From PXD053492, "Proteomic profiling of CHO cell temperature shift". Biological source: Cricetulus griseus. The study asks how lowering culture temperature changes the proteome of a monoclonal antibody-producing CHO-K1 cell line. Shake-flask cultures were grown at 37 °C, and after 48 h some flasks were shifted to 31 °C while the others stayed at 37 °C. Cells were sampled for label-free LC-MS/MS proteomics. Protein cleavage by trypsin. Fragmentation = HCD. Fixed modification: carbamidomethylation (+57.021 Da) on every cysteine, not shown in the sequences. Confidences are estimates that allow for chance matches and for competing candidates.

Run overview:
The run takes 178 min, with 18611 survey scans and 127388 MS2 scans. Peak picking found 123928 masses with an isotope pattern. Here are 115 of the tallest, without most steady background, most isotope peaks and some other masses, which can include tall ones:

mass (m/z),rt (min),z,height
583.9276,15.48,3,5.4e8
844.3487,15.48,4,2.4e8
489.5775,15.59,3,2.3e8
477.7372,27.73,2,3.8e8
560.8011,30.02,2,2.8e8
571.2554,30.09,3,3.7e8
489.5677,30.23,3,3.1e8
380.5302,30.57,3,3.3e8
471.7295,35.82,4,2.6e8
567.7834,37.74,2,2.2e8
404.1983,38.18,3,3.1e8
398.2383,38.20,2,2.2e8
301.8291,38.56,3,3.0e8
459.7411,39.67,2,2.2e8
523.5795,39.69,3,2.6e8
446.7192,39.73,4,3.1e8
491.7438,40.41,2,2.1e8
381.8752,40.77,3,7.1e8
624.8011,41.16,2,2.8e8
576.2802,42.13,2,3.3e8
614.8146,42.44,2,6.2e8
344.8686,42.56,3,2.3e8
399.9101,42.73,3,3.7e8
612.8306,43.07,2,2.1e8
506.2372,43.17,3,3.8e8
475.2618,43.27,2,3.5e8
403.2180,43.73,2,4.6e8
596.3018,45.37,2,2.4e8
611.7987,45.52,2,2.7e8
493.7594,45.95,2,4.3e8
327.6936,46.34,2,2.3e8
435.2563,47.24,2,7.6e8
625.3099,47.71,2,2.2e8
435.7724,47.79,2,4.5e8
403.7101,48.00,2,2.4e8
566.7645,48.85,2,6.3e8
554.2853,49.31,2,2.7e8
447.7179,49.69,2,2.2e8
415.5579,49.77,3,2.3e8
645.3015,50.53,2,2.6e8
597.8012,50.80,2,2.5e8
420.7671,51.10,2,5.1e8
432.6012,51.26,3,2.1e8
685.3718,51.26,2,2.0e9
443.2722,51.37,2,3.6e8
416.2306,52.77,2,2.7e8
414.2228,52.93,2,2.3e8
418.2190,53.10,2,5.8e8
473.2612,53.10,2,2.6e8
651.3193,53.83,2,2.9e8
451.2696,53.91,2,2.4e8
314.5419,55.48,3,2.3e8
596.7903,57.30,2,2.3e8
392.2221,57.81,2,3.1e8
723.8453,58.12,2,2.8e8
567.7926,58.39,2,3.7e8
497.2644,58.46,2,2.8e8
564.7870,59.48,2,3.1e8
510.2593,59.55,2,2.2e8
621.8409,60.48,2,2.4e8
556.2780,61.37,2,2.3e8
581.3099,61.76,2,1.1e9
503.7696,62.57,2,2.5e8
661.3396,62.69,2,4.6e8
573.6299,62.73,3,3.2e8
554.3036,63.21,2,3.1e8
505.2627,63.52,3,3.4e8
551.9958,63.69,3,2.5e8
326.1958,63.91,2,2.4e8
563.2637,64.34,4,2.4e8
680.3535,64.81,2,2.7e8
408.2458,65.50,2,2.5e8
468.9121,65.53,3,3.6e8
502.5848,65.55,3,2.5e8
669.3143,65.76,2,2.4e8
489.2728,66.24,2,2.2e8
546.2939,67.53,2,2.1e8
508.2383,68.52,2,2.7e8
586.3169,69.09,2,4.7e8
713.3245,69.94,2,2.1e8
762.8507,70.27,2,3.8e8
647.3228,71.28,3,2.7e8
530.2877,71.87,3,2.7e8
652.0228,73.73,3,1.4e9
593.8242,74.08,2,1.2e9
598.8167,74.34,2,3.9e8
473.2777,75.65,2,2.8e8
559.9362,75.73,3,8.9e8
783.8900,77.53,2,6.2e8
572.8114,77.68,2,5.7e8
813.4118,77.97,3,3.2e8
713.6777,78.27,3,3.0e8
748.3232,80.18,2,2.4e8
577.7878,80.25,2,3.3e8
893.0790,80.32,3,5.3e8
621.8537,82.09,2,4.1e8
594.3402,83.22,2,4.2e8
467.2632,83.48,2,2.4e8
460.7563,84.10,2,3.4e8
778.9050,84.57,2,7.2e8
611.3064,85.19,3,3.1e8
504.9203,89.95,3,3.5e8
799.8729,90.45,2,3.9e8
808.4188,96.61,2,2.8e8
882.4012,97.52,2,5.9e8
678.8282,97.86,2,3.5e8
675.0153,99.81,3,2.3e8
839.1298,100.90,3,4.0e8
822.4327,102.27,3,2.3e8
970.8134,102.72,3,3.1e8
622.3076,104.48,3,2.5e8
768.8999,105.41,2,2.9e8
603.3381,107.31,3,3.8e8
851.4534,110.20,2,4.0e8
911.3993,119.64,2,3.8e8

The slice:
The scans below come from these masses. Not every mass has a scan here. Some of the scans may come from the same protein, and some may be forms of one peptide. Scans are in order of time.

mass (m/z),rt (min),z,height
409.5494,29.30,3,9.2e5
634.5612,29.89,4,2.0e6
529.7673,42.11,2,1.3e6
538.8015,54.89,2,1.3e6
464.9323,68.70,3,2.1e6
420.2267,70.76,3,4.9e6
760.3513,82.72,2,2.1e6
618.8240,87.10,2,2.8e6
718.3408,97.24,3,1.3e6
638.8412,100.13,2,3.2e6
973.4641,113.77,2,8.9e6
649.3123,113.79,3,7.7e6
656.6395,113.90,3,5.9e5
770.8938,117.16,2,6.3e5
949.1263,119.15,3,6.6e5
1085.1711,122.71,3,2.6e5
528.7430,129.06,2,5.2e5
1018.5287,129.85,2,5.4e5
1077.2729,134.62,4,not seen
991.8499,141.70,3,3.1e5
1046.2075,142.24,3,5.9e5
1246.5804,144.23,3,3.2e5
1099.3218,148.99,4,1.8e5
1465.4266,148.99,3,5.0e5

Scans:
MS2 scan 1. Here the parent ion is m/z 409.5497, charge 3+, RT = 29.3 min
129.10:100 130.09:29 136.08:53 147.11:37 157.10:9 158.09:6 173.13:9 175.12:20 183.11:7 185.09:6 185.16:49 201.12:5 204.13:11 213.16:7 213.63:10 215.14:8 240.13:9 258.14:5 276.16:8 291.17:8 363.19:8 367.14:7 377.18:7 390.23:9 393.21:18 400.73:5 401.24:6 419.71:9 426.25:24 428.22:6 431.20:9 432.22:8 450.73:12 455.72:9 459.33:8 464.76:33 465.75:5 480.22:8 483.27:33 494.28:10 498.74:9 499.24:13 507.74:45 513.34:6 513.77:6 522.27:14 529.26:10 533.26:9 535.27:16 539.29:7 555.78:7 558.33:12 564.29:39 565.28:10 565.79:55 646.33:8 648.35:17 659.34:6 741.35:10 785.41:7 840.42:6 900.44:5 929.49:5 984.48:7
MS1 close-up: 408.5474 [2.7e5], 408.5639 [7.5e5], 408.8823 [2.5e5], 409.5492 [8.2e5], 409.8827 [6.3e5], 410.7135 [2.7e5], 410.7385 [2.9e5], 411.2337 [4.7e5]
Ranked matches:
* VINDHLTASEK [0.99]
Fragment assignments: y1 (147.11), y2 (276.16), y3 (363.19), y5 (535.27), y6 (648.35), y7 (785.41), y7 2+ (393.21), y8 (900.44), y8 2+ (450.73), y9 2+ (507.74), y10 2+ (564.29), b2 (213.16), y1-H2O (129.10), y1-NH3 (130.09), y2-H2O (258.14), y9-H2O 2+ (498.74), y9-NH3 2+ (499.24), a2 (185.16), int NDH (367.14), int INDH (480.22)

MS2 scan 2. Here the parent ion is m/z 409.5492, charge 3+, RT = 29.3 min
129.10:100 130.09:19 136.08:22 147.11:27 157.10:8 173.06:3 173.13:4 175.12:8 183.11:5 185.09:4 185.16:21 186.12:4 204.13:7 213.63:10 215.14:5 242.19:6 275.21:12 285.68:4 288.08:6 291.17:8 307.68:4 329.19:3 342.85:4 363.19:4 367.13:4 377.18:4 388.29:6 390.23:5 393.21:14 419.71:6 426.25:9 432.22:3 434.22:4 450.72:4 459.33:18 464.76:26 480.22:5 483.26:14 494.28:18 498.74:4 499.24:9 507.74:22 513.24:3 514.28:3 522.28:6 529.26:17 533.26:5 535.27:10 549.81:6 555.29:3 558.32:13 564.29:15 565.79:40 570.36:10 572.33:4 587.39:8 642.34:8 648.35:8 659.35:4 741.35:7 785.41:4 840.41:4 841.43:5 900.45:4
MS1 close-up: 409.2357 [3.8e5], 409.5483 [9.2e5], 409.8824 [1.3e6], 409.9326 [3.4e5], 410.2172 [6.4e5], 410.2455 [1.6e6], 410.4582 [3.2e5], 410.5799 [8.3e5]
Same precursor as scan 1 and at about the same time. Shared peaks include scan 1's y5, y6, y7, y7 2+, y8, y8 2+, y9 2+ and y10 2+.
Ranked matches:
* VINDHLTASEK [0.99]
Fragment assignments: y1 (147.11), y3 (363.19), y4 (434.22), y5 (535.27), y6 (648.35), y7 (785.41), y7 2+ (393.21), y8 (900.45), y8 2+ (450.72), y9 2+ (507.74), y10 2+ (564.29), y1-H2O (129.10), y1-NH3 (130.09), y9-H2O 2+ (498.74), y9-NH3 2+ (499.24), y10-H2O 2+ (555.29), a2 (185.16), int INDH (480.22)
Likely interfering peptide: LKGDDLQAIKK [z=3] - b2 (242.19), y2 (275.21), y3 (388.29), y4 (459.33), b5 (529.26), y5 (587.39), b6 (642.34), b8 (841.43)

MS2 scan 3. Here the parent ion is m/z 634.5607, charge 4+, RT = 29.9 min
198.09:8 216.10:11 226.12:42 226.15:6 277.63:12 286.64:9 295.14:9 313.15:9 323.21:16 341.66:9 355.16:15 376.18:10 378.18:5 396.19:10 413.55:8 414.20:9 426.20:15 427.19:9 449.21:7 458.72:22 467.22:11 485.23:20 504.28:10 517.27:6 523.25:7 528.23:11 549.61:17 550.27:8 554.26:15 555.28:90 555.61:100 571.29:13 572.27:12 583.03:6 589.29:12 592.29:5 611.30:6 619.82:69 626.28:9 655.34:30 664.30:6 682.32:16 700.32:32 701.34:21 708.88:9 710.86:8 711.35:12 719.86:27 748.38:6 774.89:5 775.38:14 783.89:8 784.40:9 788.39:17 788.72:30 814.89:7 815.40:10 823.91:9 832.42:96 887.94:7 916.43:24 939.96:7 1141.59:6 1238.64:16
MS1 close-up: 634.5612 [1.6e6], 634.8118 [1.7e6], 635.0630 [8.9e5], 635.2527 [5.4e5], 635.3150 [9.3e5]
Ranked matches:
* ATPGASTASQPQEAPPKPAEDKKND [0.98]
Fragment assignments: y3 (376.18), y4 (504.28), y8 (916.43), y8 2+ (458.72), y10 (1141.59), y10 2+ (571.29), y11 (1238.64), y11 2+ (619.82), y11 3+ (413.55), y12 2+ (655.34), y13 2+ (719.86), y14 2+ (783.89), y15 2+ (832.42), y15 3+ (555.28), y17 2+ (939.96), y23 3+ (788.39), b6 (485.23), y11-NH3 2+ (611.30), y13-H2O 2+ (710.86), y13-NH3 2+ (711.35), y14-H2O 2+ (774.89), y14-NH3 2+ (775.38), y15-NH3 2+ (823.91), y16-NH3 2+ (887.94), b6-H2O (467.22), int SQ-H2O (198.09), int SQ (216.10), int QP (226.12), int PK (226.15), int SQP-H2O (295.14), int SQP (313.15), int PPK (323.21), int PQE (355.16), int PGAST (414.20), int PQEA (426.20), y15 3+ 13C (555.61), y23 3+ 13C (788.72)

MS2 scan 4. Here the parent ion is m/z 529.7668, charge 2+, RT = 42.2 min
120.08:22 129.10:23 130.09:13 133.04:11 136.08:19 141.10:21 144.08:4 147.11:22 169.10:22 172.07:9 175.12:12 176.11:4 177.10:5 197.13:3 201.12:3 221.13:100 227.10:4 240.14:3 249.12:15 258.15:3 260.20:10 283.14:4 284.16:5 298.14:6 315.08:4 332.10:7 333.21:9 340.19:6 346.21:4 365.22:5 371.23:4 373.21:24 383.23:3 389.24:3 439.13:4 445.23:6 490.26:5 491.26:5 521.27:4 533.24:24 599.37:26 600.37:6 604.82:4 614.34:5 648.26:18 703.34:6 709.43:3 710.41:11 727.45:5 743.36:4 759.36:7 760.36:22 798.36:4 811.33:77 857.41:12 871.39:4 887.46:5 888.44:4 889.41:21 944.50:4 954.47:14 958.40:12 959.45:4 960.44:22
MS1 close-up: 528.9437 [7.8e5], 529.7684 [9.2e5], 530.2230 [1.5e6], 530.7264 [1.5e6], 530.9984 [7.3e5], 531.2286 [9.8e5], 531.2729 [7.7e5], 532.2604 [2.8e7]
Ranked matches:
* NGCQPIEIK [0.99]
Fragment assignments: y1 (147.11), y2 (260.20), y5 (599.37), y7 (887.46), b2 (172.07), b3 (332.10), y1-H2O (129.10), y1-NH3 (130.09), y3-H2O (371.23), y6-H2O (709.43), y6-NH3 (710.41), b3-NH3 (315.08), a2 (144.08), Imm-C(cam) (133.04)

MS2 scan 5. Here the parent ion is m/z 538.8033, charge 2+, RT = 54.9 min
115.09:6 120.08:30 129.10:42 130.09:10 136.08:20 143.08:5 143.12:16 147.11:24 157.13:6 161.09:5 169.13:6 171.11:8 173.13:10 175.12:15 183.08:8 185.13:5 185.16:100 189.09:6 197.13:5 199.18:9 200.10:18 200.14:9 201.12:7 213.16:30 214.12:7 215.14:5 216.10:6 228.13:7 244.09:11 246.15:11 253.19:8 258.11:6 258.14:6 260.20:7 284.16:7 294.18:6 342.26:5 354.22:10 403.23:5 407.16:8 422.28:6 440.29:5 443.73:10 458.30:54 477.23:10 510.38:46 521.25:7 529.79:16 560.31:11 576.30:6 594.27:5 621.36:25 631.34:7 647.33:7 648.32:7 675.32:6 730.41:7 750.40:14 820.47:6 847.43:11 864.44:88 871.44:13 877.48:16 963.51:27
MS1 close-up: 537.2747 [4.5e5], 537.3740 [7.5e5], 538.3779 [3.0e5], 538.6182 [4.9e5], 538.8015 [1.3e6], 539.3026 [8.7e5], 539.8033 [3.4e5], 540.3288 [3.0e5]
Ranked matches:
* IVNEYPTLK [0.99]
Fragment assignments: y1 (147.11), y2 (260.20), y4 (458.30), y5 (621.36), y6 (750.40), y7 (864.44), y8 (963.51), b2 (213.16), y1-H2O (129.10), y1-NH3 (130.09), y4-H2O (440.29), y7-NH3 (847.43), a2 (185.16), int TL-H2O (197.13), int VN (214.12), int TL (215.14), Imm-Y (136.08)

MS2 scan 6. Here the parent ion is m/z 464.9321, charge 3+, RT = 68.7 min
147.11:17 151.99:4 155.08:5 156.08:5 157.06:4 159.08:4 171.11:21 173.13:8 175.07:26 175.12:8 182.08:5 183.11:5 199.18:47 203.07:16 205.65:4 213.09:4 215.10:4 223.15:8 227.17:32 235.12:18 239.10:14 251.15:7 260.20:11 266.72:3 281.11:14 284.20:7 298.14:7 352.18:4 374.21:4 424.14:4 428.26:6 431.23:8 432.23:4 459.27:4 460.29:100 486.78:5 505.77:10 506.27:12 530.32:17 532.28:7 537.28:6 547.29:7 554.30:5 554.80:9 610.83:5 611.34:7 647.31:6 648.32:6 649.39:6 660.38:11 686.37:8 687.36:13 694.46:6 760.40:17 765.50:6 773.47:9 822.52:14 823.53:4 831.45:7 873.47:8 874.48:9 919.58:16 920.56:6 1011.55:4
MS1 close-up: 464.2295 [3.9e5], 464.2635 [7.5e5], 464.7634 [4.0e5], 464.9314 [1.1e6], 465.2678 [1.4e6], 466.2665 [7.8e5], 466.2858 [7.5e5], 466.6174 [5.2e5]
Ranked matches:
* DSLGTPGAAHLIIK [0.99]
Fragment assignments: y1 (147.11), y2 (260.20), y6 (694.46), y7 (765.50), y8 (822.52), y9 (919.58), y9 2+ (460.29), b2 (203.07), y11-H2O 2+ (530.32), b3-H2O (298.14), a2 (175.07)

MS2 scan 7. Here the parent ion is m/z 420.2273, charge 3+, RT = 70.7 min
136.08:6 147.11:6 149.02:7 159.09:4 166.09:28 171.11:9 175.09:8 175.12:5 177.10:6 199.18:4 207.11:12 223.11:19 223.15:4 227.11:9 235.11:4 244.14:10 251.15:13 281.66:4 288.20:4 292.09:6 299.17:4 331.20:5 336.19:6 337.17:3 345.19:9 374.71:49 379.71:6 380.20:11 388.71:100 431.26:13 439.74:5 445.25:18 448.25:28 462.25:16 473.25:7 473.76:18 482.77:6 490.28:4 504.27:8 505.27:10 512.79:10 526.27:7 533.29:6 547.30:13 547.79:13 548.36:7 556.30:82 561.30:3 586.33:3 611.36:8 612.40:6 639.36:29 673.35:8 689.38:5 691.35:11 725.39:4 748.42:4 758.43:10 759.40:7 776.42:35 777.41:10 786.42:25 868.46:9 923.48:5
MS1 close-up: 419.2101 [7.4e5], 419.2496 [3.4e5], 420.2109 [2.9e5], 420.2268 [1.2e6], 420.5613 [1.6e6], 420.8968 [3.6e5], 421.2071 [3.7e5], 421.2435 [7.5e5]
Ranked matches:
* FSRPGQLHIGF [0.99]
Fragment assignments: y1 (166.09), y2 (223.11), y3 (336.19), y4 (473.25), y5 (586.33), y8 (868.46), y9 2+ (512.79), y10 2+ (556.30), b2 (235.11), b6 (673.35), b6 2+ (337.17), b7 (786.42), b8 (923.48), b8 2+ (462.25), b10 2+ (547.30), y9-NH3 2+ (504.27), y10-NH3 2+ (547.79), a2 (207.11), a7 (758.43), int GQL (299.17), int PGQLH (533.29)

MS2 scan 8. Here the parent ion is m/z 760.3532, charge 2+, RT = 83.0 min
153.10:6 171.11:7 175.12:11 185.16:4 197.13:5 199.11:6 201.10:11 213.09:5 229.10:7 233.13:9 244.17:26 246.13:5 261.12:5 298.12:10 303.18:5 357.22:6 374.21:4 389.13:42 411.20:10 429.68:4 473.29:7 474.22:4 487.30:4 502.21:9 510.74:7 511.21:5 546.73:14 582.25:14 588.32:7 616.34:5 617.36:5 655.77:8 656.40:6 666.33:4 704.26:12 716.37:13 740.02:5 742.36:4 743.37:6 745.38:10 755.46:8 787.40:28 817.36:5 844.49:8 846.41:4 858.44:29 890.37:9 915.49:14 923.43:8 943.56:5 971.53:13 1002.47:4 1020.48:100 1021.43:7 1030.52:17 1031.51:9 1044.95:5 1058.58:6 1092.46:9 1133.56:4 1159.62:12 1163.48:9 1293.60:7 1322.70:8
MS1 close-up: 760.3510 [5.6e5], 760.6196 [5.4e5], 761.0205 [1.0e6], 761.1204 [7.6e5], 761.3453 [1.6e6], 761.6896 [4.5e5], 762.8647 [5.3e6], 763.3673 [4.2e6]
Ranked matches:
* ETMQDGLEEALQR [0.90]
Fragment assignments: y1 (175.12), y2 (303.18), y4 (487.30), y5 (616.34), y6 (745.38), y8 (915.49), y9 (1030.52), b2-H2O (213.09)
Likely interfering peptide: ADRDESSPYAAM[Oxidation]LAAQDVAQR [z=3] - y3 (374.21), y4 (473.29), y6 (716.37), y7 (787.40), y8 (858.44), y9 (971.53), b9 (1021.43), b10 (1092.46)

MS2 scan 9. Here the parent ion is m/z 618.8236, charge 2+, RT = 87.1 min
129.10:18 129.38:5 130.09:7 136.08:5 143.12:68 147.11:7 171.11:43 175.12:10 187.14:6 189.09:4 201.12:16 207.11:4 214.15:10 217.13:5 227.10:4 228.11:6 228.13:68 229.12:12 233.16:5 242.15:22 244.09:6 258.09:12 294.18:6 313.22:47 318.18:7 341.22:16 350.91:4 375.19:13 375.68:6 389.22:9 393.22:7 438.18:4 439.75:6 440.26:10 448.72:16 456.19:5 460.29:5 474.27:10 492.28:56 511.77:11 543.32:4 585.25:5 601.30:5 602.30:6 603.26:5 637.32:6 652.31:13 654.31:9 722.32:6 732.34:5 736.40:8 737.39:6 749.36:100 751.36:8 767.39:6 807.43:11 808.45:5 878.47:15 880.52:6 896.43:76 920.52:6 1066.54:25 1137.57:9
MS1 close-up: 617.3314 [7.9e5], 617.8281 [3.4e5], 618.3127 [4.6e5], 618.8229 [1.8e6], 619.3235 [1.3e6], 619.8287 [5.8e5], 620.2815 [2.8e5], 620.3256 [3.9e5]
Ranked matches:
* VAGIFPCPTFK [0.99]
Fragment assignments: y1 (147.11), y2 (294.18), y4 (492.28), y5 (652.31), y6 (749.36), y6 2+ (375.19), y7 (896.43), y7 2+ (448.72), y9 (1066.54), y10 (1137.57), b2 (171.11), b3 (228.13), b4 (341.22), y1-H2O (129.10), y1-NH3 (130.09), y4-H2O (474.27), y6-NH3 (732.34), a2 (143.12), a4 (313.22), int AGI (242.15), int PC (258.09), int GIF (318.18), int AGIF (389.22), int PCPT (456.19), int PCPTF (603.26)

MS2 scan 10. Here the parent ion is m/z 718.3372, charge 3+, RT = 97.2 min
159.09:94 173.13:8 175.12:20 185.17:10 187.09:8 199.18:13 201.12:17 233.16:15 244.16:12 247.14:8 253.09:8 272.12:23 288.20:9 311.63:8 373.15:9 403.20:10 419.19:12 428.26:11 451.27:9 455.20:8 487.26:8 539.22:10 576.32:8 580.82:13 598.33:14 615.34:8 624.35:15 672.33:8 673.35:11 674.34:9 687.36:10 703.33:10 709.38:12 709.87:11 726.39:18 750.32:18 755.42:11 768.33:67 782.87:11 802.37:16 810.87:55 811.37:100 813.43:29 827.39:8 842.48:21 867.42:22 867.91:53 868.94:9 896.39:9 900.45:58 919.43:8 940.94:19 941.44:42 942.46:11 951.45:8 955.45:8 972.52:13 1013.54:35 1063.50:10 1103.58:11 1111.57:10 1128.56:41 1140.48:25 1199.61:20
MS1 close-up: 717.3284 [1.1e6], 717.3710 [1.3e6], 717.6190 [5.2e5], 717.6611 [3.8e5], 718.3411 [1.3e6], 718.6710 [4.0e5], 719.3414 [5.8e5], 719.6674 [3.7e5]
Ranked matches:
* HDQGTTQWADLSSQFYLR [0.99]
Fragment assignments: y1 (175.12), y2 (288.20), y3 (451.27), y4 (598.33), y5 (726.39), y6 (813.43), y7 (900.45), y8 (1013.54), y9 (1128.56), y10 (1199.61), b2 (253.09), b5 (539.22), b7 (768.33), b10 (1140.48), y5-NH3 (709.38), y16-NH3 2+ (942.46), b6-H2O 2+ (311.63), b7-H2O (750.32), int LS-CO (173.13), int LS (201.12), int WAD (373.15), Imm-W (159.09)

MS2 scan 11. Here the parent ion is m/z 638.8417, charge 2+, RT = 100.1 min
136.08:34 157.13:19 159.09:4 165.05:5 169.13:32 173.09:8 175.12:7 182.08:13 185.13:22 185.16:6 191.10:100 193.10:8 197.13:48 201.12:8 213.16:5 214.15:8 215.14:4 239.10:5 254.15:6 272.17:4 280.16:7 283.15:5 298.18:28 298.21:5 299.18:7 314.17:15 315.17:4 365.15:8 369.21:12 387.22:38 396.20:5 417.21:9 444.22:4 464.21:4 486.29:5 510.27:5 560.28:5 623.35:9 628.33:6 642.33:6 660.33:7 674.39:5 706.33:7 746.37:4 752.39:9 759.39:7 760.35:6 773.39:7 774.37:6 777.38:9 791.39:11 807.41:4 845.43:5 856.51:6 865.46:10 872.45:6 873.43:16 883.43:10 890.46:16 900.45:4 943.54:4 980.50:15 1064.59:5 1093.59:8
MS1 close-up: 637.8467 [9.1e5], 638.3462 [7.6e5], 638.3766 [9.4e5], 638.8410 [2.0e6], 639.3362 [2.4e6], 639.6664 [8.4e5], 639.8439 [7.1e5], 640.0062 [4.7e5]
Ranked matches:
* LAELNSYVPVTA [0.99]
Fragment assignments: y2 (191.10), y4 (387.22), y5 (486.29), b2 (185.13), b3 (314.17), b6 (628.33), b7 (791.39), b8 (890.46), y2-H2O (173.09), y4-H2O (369.21), b7-H2O (773.39), b7-NH3 (774.37), b8-H2O (872.45), b8-NH3 (873.43), a2 (157.13), int VP-CO (169.13), int VP (197.13), int VT (201.12), int PVT-H2O (280.16), int PVT (298.18), int LNS (315.17), int NSY (365.15), int NSYV (464.21), Imm-Y (136.08)

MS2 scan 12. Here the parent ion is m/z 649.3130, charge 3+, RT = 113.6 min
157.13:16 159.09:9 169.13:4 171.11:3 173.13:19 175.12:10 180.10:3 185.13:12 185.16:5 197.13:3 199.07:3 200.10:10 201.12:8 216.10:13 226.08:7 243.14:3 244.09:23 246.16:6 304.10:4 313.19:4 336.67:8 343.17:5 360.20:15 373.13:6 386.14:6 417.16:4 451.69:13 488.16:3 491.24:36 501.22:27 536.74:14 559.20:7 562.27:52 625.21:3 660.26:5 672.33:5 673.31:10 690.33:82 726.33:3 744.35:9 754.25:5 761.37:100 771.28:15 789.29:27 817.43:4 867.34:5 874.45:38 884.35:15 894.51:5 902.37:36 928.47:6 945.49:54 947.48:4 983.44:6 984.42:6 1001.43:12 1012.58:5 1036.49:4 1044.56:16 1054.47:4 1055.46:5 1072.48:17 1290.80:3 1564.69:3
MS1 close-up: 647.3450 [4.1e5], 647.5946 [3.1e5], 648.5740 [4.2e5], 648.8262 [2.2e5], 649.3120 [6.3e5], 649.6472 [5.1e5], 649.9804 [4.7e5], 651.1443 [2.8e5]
Ranked matches:
* NEEDATELVALAQAMNAR [0.99]
Fragment assignments: y1 (175.12), y2 (246.16), y3 (360.20), y4 (491.24), y5 (562.27), y6 (690.33), y7 (761.37), y8 (874.45), y9 (945.49), y10 (1044.56), b2 (244.09), b3 (373.13), b4 (488.16), b5 (559.20), b7 (789.29), b8 (902.37), b9 (1001.43), b10 (1072.48), y3-NH3 (343.17), y6-NH3 (673.31), y7-NH3 (744.35), y9-NH3 (928.47), b2-H2O (226.08), b7-H2O (771.28), b9-H2O (983.44), b9-NH3 (984.42), b10-H2O (1054.47), a2 (216.10), int AL-CO (157.13), int VA (171.11), int AL (185.13), int AQ (200.10), int EL (243.14), int LAQ (313.19), int EDAT (417.16), b10-H2O 13C (1055.46)

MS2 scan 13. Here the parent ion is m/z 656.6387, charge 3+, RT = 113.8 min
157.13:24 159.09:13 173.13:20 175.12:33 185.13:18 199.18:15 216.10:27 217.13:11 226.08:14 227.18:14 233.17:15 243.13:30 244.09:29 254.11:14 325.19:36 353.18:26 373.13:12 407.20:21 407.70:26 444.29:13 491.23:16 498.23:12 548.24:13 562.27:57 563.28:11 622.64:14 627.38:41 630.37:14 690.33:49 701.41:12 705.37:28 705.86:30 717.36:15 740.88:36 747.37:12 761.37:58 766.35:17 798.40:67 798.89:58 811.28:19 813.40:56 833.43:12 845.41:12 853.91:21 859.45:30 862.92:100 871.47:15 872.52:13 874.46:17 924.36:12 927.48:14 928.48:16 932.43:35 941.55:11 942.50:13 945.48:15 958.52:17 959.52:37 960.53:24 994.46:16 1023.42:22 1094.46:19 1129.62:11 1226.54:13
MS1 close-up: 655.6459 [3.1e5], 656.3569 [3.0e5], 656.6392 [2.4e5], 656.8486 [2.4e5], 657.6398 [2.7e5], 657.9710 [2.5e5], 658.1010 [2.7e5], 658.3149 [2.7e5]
Compared with scan 12, the neutral mass is about 21.98 Da heavier. Shared peaks include that scan's b3, y1, y4, y5, y6, y7, y8 and y9. Moved by the same mass: scan 12's b7 to 811.28, b8 to 924.36, b9 to 1023.42, b10 to 1094.46.
Ranked matches:
* NEEDATELVALAQAMNAR with a sodium ion in place of a proton (+21.982 Da); the site is not settled [0.90]
Fragment assignments: y1 (175.12), y4 (491.23), y5 (562.27), y6 (690.33), y7 (761.37), y8 (874.46), y9 (945.48), y13 2+ (705.37), y14 2+ (740.88), y15 2+ (798.40), y16 2+ (862.92), b2 (244.09), b3 (373.13), b7 (811.28), b8 (924.36), b9 (1023.42), b10 (1094.46), y9-NH3 (928.48), y16-H2O 2+ (853.91), b2-H2O (226.08), a2 (216.10), int AL-CO (157.13), int AL (185.13), y13 2+ 13C (705.86)

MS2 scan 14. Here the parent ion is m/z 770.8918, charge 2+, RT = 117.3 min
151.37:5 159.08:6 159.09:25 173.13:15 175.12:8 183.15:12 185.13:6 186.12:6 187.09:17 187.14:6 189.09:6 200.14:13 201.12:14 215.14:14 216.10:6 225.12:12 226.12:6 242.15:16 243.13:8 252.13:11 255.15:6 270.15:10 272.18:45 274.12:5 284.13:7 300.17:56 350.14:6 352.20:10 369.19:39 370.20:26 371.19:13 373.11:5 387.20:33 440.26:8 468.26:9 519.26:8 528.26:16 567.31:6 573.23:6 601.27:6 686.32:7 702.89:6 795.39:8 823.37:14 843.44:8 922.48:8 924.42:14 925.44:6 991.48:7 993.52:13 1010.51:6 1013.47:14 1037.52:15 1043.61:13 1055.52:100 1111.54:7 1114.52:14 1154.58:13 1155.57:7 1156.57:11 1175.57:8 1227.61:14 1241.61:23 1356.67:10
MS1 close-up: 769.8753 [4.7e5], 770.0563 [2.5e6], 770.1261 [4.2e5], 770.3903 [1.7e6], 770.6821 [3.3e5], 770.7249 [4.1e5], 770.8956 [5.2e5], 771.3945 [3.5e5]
Ranked matches:
* LWSVPDCSLLHTL [0.90]
Fragment assignments: y7 (843.44), y9 (1055.52), y9 2+ (528.26), y10 (1154.58), y11 (1241.61), b2 (300.17), b3 (387.20), y2-H2O (215.14), y3-H2O (352.20), y9-H2O (1037.52), y9-H2O 2+ (519.26), b3-H2O (369.19), b4-H2O (468.26), a2 (272.18), int SL-CO (173.13), int SL (201.12), int WS (274.12), int PDCSL (573.23), Imm-W (159.09)

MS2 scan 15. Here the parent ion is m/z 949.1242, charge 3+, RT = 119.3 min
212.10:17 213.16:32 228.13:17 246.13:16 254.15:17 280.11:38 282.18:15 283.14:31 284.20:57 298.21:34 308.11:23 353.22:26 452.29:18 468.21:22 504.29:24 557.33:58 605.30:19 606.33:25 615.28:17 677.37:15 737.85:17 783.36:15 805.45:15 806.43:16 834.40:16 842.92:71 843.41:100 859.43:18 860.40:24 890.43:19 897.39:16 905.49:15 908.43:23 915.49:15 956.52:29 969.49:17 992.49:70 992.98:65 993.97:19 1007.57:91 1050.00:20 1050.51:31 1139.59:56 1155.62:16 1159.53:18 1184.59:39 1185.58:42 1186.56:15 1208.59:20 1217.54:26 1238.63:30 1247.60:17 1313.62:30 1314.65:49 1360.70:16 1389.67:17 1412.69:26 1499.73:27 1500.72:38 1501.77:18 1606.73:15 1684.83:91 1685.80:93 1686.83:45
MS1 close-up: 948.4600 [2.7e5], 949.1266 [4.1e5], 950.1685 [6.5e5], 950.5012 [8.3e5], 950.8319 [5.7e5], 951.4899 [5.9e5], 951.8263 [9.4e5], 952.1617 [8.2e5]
Ranked matches:
* EGIEGFIN[Deamidated]PAMPLCCFPEGSHVLIR picked at isotope +1 [0.85]
* EGIEGFINPAMPLCCFPEGSHVLIR picked at isotope +2 [0.05]
Deamidation and a 13C precursor both add about 1 Da.
Fragment assignments, taking the likeliest candidate: y9 (1007.57), y9 2+ (504.29), y12 2+ (737.85), y14 (1684.83), y14 2+ (842.92), y15 2+ (908.43), y17 2+ (992.49), y18 2+ (1050.00), y21 2+ (1208.59), b5-H2O (468.21), b6-H2O (615.28)

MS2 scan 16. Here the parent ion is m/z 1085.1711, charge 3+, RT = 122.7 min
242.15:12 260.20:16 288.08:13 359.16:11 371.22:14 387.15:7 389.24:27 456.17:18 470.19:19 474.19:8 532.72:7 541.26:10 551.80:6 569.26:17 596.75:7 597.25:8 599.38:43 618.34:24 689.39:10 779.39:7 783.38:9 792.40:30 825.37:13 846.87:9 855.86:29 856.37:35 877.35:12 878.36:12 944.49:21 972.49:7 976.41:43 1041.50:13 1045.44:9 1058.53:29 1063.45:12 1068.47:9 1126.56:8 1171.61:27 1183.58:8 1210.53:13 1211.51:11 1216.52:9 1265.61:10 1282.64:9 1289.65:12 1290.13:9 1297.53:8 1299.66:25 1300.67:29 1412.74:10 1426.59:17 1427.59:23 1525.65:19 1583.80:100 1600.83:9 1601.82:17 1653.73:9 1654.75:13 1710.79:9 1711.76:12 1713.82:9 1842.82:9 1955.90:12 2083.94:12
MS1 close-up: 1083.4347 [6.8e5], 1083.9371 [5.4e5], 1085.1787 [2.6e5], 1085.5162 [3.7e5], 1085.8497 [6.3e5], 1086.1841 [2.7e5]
Ranked matches:
* HGFESGDFVSFSEVQGMIQLNGCQPIEIK [0.90]
Fragment assignments: y2 (260.20), y3 (389.24), y5 (599.38), y8 (944.49), y9 (1058.53), y10 (1171.61), y11 (1299.66), y12 (1412.74), y14 (1600.83), b8 (877.35), b9 (976.41), b10 (1063.45), b11 (1210.53), b12 (1297.53), b13 (1426.59), b14 (1525.65), b15 (1653.73), b16 2+ (855.86), y3-H2O (371.22), y9-NH3 (1041.50), y11-NH3 (1282.64), y14-NH3 (1583.80), y14-NH3 2+ (792.40), b10-H2O (1045.44), b11-H2O 2+ (596.75), b16-H2O 2+ (846.87), int IQ (242.15), b11-H2O 2+ 13C (597.25), b8 13C (878.36), y11 13C (1300.67), b13 13C (1427.59), y14 13C (1601.82), b15 13C (1654.75)

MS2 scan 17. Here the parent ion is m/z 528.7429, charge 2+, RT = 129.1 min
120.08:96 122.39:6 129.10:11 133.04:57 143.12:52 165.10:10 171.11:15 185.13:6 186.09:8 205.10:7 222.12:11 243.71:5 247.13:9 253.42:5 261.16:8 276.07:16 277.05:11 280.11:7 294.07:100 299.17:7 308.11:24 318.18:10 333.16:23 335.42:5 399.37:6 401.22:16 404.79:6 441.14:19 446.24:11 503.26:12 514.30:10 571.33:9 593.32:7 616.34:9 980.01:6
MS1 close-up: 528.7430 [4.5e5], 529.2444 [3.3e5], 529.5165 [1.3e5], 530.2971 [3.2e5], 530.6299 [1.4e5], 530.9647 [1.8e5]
Ranked matches:
* GLFGQLFCD [0.99]
Fragment assignments: y2 (294.07), y3 (441.14), b2 (171.11), b3 (318.18), b5 (503.26), b6 (616.34), y2-H2O (276.07), a2 (143.12), int GQ (186.09), int FG (205.10), int LF (261.16), int FC-CO (280.11), int GQL (299.17), int FC (308.11), int FGQ (333.16), int LFGQ (446.24), Imm-F (120.08), Imm-C(cam) (133.04)

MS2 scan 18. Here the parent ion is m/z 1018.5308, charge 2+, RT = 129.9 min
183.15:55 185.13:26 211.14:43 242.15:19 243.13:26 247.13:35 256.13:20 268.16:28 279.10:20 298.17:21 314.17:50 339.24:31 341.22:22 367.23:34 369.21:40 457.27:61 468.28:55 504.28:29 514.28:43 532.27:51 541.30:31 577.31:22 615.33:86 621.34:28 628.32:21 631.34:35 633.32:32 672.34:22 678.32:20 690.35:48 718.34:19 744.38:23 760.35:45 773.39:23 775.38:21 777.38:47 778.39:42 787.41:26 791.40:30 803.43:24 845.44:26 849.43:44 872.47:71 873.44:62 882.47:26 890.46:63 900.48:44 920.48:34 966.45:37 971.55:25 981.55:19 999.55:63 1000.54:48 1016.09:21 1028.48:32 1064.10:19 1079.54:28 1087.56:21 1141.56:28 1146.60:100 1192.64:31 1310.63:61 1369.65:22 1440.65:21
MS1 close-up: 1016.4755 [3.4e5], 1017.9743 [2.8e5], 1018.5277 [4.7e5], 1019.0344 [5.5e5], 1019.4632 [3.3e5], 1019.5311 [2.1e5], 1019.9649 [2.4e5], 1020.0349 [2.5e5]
Relative to scan 11, this peptide measures about 759.38 Da heavier. The peaks in common include scan 11's b2, b3, b6, b7 and b8. Moved by the same mass: that scan's y4 to 1146.60 (y11 here).
Ranked matches:
* LAELNSYVPVTAYTGPLVE [0.99]
Fragment assignments: y2 (247.13), y4 (457.27), y5 (514.28), y6 (615.33), y7 (778.39), y8 (849.43), y11 (1146.60), b2 (185.13), b3 (314.17), b5 (541.30), b6 (628.32), b7 (791.40), b8 (890.46), b7-H2O (773.39), b8-NH3 (873.44), int TGP (256.13), int GPL (268.16), int PVT (298.17), int GPLV (367.23), int PVTA (369.21), int PVTAY (532.27)

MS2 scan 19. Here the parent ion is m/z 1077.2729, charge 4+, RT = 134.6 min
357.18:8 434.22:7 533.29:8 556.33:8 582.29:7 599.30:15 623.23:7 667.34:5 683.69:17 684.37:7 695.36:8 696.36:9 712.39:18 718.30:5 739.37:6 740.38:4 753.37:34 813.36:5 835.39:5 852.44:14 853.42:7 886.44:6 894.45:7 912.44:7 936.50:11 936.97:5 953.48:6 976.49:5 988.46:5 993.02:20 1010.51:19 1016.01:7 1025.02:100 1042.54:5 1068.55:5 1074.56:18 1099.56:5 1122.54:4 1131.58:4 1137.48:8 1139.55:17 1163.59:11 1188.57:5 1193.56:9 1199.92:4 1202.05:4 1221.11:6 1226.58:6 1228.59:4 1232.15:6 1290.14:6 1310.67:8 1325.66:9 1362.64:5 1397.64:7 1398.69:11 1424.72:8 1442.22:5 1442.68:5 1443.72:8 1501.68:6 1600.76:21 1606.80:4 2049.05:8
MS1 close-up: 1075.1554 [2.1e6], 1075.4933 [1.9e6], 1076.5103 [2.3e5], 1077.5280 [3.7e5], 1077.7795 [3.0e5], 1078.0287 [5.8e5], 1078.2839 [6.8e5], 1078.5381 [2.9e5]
Ranked matches:
* IEIENIPCEFVQNFDPHYPIILGGLGNSEGTVGYVQMR [0.90]
Fragment assignments: y3 (434.22), y4 (533.29), y5 (696.36), y6 (753.37), y7 (852.44), y8 (953.48), y9 (1010.51), y10 (1139.55), y11 (1226.58), y13 (1397.64), b5 (599.30), b6 (712.39), b20 2+ (1228.59), b24 2+ (1398.69), y10-NH3 (1122.54), y23-NH3 2+ (1221.11), b5-NH3 (582.29), b6-NH3 (695.36), int IEN (357.18)

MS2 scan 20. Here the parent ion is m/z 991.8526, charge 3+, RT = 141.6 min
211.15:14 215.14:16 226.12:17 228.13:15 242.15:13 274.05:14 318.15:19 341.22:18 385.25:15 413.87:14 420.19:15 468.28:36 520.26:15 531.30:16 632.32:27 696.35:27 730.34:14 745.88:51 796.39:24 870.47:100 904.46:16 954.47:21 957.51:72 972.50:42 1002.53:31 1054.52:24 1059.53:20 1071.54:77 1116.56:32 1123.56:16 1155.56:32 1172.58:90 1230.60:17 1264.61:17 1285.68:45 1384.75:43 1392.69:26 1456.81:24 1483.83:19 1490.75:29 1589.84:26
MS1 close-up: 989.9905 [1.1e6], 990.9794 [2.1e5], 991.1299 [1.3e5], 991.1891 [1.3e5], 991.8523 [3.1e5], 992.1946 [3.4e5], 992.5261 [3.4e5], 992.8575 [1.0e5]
Ranked matches:
* TGPLVEDFLSGFQVVVLTNSPLEDQLR [0.90]
Fragment assignments: y4 (531.30), y7 (870.47), y8 (957.51), y9 (1071.54), y10 (1172.58), y11 (1285.68), y12 (1384.75), y13 (1483.83), b5 (468.28), b9 (972.50), b10 (1059.53), b11 (1116.56), b14 (1490.75), b15 (1589.84), y9-NH3 (1054.52), y10-NH3 (1155.56), a3 (228.13), int PL (211.15), int LT (215.14), int QL (242.15), int SGFQ (420.19)

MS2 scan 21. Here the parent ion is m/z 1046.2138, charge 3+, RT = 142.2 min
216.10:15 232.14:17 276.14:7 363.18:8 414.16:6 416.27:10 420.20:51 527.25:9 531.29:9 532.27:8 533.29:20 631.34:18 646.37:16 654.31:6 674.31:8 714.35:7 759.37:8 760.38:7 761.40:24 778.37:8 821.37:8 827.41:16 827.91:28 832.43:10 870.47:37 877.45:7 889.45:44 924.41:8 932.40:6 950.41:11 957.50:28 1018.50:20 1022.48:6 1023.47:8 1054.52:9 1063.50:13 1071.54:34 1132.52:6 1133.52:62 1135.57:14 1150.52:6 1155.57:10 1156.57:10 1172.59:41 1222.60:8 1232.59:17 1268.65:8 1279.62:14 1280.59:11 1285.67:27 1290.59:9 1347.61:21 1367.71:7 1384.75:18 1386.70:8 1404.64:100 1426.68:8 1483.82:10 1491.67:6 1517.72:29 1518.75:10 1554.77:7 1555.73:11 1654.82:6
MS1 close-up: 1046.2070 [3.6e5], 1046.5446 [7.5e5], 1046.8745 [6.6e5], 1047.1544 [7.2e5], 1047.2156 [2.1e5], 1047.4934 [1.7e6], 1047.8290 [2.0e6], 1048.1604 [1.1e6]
Against scan 20, this peptide measures about 163.08 Da heavier. Shared peaks include scan 20's y4, y7, y8, y9, y10, y11, y12 and y13. Moved by the same mass: that scan's b9 to 1135.57 (b10 here), b10 to 1222.60 (b11 here), b11 to 1279.62 (b12 here).
Ranked matches:
* YTGPLVEDFLSGFQVVVLTNSPLEDQLR [0.99]
Fragment assignments: y3 (416.27), y4 (531.29), y7 (870.47), y8 (957.50), y9 (1071.54), y10 (1172.59), y11 (1285.67), y12 (1384.75), y13 (1483.82), b5 (532.27), b6 (631.34), b7 (760.38), b9 (1022.48), b10 (1135.57), b11 (1222.60), b12 (1279.62), b13 (1426.68), y9-NH3 (1054.52), y10-NH3 (1155.57), y11-NH3 (1268.65), y12-NH3 (1367.71), y10-NH3 13C (1156.57)

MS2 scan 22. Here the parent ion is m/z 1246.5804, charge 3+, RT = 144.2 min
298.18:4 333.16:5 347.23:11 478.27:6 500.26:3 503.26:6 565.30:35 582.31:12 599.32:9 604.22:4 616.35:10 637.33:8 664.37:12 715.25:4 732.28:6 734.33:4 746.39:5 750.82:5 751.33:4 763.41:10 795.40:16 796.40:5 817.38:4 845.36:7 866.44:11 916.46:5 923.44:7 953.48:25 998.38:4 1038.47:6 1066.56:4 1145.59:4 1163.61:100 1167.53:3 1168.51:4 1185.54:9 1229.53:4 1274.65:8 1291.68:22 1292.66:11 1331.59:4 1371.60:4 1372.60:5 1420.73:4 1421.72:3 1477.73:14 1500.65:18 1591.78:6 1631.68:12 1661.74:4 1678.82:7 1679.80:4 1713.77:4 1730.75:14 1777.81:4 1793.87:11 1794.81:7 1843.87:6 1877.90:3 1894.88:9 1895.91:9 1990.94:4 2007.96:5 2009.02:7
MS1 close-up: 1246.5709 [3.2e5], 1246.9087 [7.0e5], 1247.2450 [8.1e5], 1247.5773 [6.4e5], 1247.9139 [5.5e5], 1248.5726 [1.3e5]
Ranked matches:
* GLFGQLFCDFGEEMVLTDSNGEQPLSAMVSMVTK [0.99]
Fragment assignments: y3 (347.23), y4 (478.27), y5 (565.30), y6 (664.37), y7 (795.40), y8 (866.44), y9 (953.48), y10 (1066.56), y11 (1163.61), y11 2+ (582.31), y12 (1291.68), y13 (1420.73), y14 (1477.73), y15 (1591.78), y15 2+ (796.40), y16 (1678.82), y17 (1793.87), y18 (1894.88), y19 (2007.96), b5 (503.26), b6 (616.35), b7 (763.41), b8 (923.44), b9 (1038.47), b10 (1185.54), b12 (1371.60), b13 (1500.65), b14 (1631.68), b15 (1730.75), b16 (1843.87), y11-H2O (1145.59), y12-NH3 (1274.65), y12-H2O 2+ (637.33), y19-NH3 (1990.94), b6-NH3 (599.32), b7-NH3 (746.39), b10-H2O (1167.53), b10-NH3 (1168.51), int PLS (298.18), int FGQ (333.16), int PLSAM (500.26), b12 13C (1372.60)

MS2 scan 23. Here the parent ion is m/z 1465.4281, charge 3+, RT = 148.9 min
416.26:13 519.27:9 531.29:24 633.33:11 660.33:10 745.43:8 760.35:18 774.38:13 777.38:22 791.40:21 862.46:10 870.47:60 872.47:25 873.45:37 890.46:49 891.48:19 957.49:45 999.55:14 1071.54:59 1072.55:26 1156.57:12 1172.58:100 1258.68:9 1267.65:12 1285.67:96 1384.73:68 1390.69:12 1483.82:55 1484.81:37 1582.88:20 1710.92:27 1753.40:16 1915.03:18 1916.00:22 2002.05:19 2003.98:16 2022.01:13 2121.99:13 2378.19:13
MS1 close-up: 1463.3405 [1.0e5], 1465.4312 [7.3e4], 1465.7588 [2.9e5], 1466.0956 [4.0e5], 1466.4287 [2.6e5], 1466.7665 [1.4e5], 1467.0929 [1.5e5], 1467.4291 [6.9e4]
Relative to scan 21, the neutral mass is about 1257.64 Da heavier. The peaks in common include scan 21's y4, y7, y8, y9, y10, y11, y12 and y13.
Ranked matches:
* LAELNSYVPVTAYTGPLVEDFLSGFQVVVLTNSPLEDQLR [0.90]
Fragment assignments: y3 (416.26), y4 (531.29), y5 (660.33), y7 (870.47), y8 (957.49), y9 (1071.54), y10 (1172.58), y11 (1285.67), y12 (1384.73), y13 (1483.82), y14 (1582.88), y15 (1710.92), y17 (1915.03), y18 (2002.05), b7 (791.40), b8 (890.46), b12 (1258.68), y11-H2O (1267.65), b7-NH3 (774.38), b8-H2O (872.47), b8-NH3 (873.45), a8 (862.46), int PVTAYT (633.33)

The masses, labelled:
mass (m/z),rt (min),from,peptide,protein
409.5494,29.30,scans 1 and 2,VINDHLTASEK,Bloc1s5
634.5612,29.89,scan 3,ATPGASTASQPQEAPPKPAEDKKND,Clptm1
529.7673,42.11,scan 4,NGCQPIEIK,Uba1
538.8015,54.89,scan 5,IVNEYPTLK,FAM111A (A0A8C2MV55)
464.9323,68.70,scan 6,DSLGTPGAAHLIIK,Bloc1s5
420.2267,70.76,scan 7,FSRPGQLHIGF,Uba1
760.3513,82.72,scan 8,ETMQDGLEEALQR,Bloc1s5
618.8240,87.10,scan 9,VAGIFPCPTFK,Clptm1
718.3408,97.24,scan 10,HDQGTTQWADLSSQFYLR,Uba1
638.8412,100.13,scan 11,LAELNSYVPVTA,Uba1
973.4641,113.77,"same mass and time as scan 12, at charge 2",NEEDATELVALAQAMNAR,Uba1
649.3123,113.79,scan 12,NEEDATELVALAQAMNAR,Uba1
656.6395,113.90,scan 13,NEEDATELVALAQAMNAR with a sodium ion in place of a proton (+21.982 Da); the site is not settled,Uba1
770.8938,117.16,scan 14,LWSVPDCSLLHTL,Prpf4
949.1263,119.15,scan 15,EGIEGFIN[Deamidated]PAMPLCCFPEGSHVLIR picked at isotope +1,FAM111A (A0A8C2MV55)
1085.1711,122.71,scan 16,HGFESGDFVSFSEVQGMIQLNGCQPIEIK,Uba1
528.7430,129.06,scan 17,GLFGQLFCD,Uba1
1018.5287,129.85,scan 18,LAELNSYVPVTAYTGPLVE,Uba1
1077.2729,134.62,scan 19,IEIENIPCEFVQNFDPHYPIILGGLGNSEGTVGYVQMR,Bms1
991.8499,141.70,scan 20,TGPLVEDFLSGFQVVVLTNSPLEDQLR,Uba1
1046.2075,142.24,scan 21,YTGPLVEDFLSGFQVVVLTNSPLEDQLR,Uba1
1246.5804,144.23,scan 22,GLFGQLFCDFGEEMVLTDSNGEQPLSAMVSMVTK,Uba1
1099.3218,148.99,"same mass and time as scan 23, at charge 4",LAELNSYVPVTAYTGPLVEDFLSGFQVVVLTNSPLEDQLR,Uba1
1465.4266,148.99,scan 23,LAELNSYVPVTAYTGPLVEDFLSGFQVVVLTNSPLEDQLR,Uba1

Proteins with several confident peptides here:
- Scans 1, 2, 6 and 8: 3 peptides of Biogenesis of lysosome-related organelles complex 1 subunit 5 (Bloc1s5, G3HD99). These scans cover residues 26-39, 98-110 and 131-141 of its 189 residues.
- Scans 3 and 9: 2 peptides of Cleft lip and palate associated transmembrane protein 1 (Clptm1, A0A8C2LUQ0). These scans cover residues 448-458 and 640-664 of its 664 residues.
- Scans 4, 7, 10, 11, 12, 13, 16, 17, 18, 20, 21, 22 and 23: 12 peptides of Ubiquitin-like modifier-activating enzyme 1 (Uba1, G3IBG3). These scans cover residues 102-119, 135-174, 193-226, 240-268, 323-333 and 351-368 of its 1058 residues.
- Scans 5 and 15: 2 peptides of FAM111A (A0A8C2MV55). These scans cover residues 132-156 and 294-302 of its 425 residues.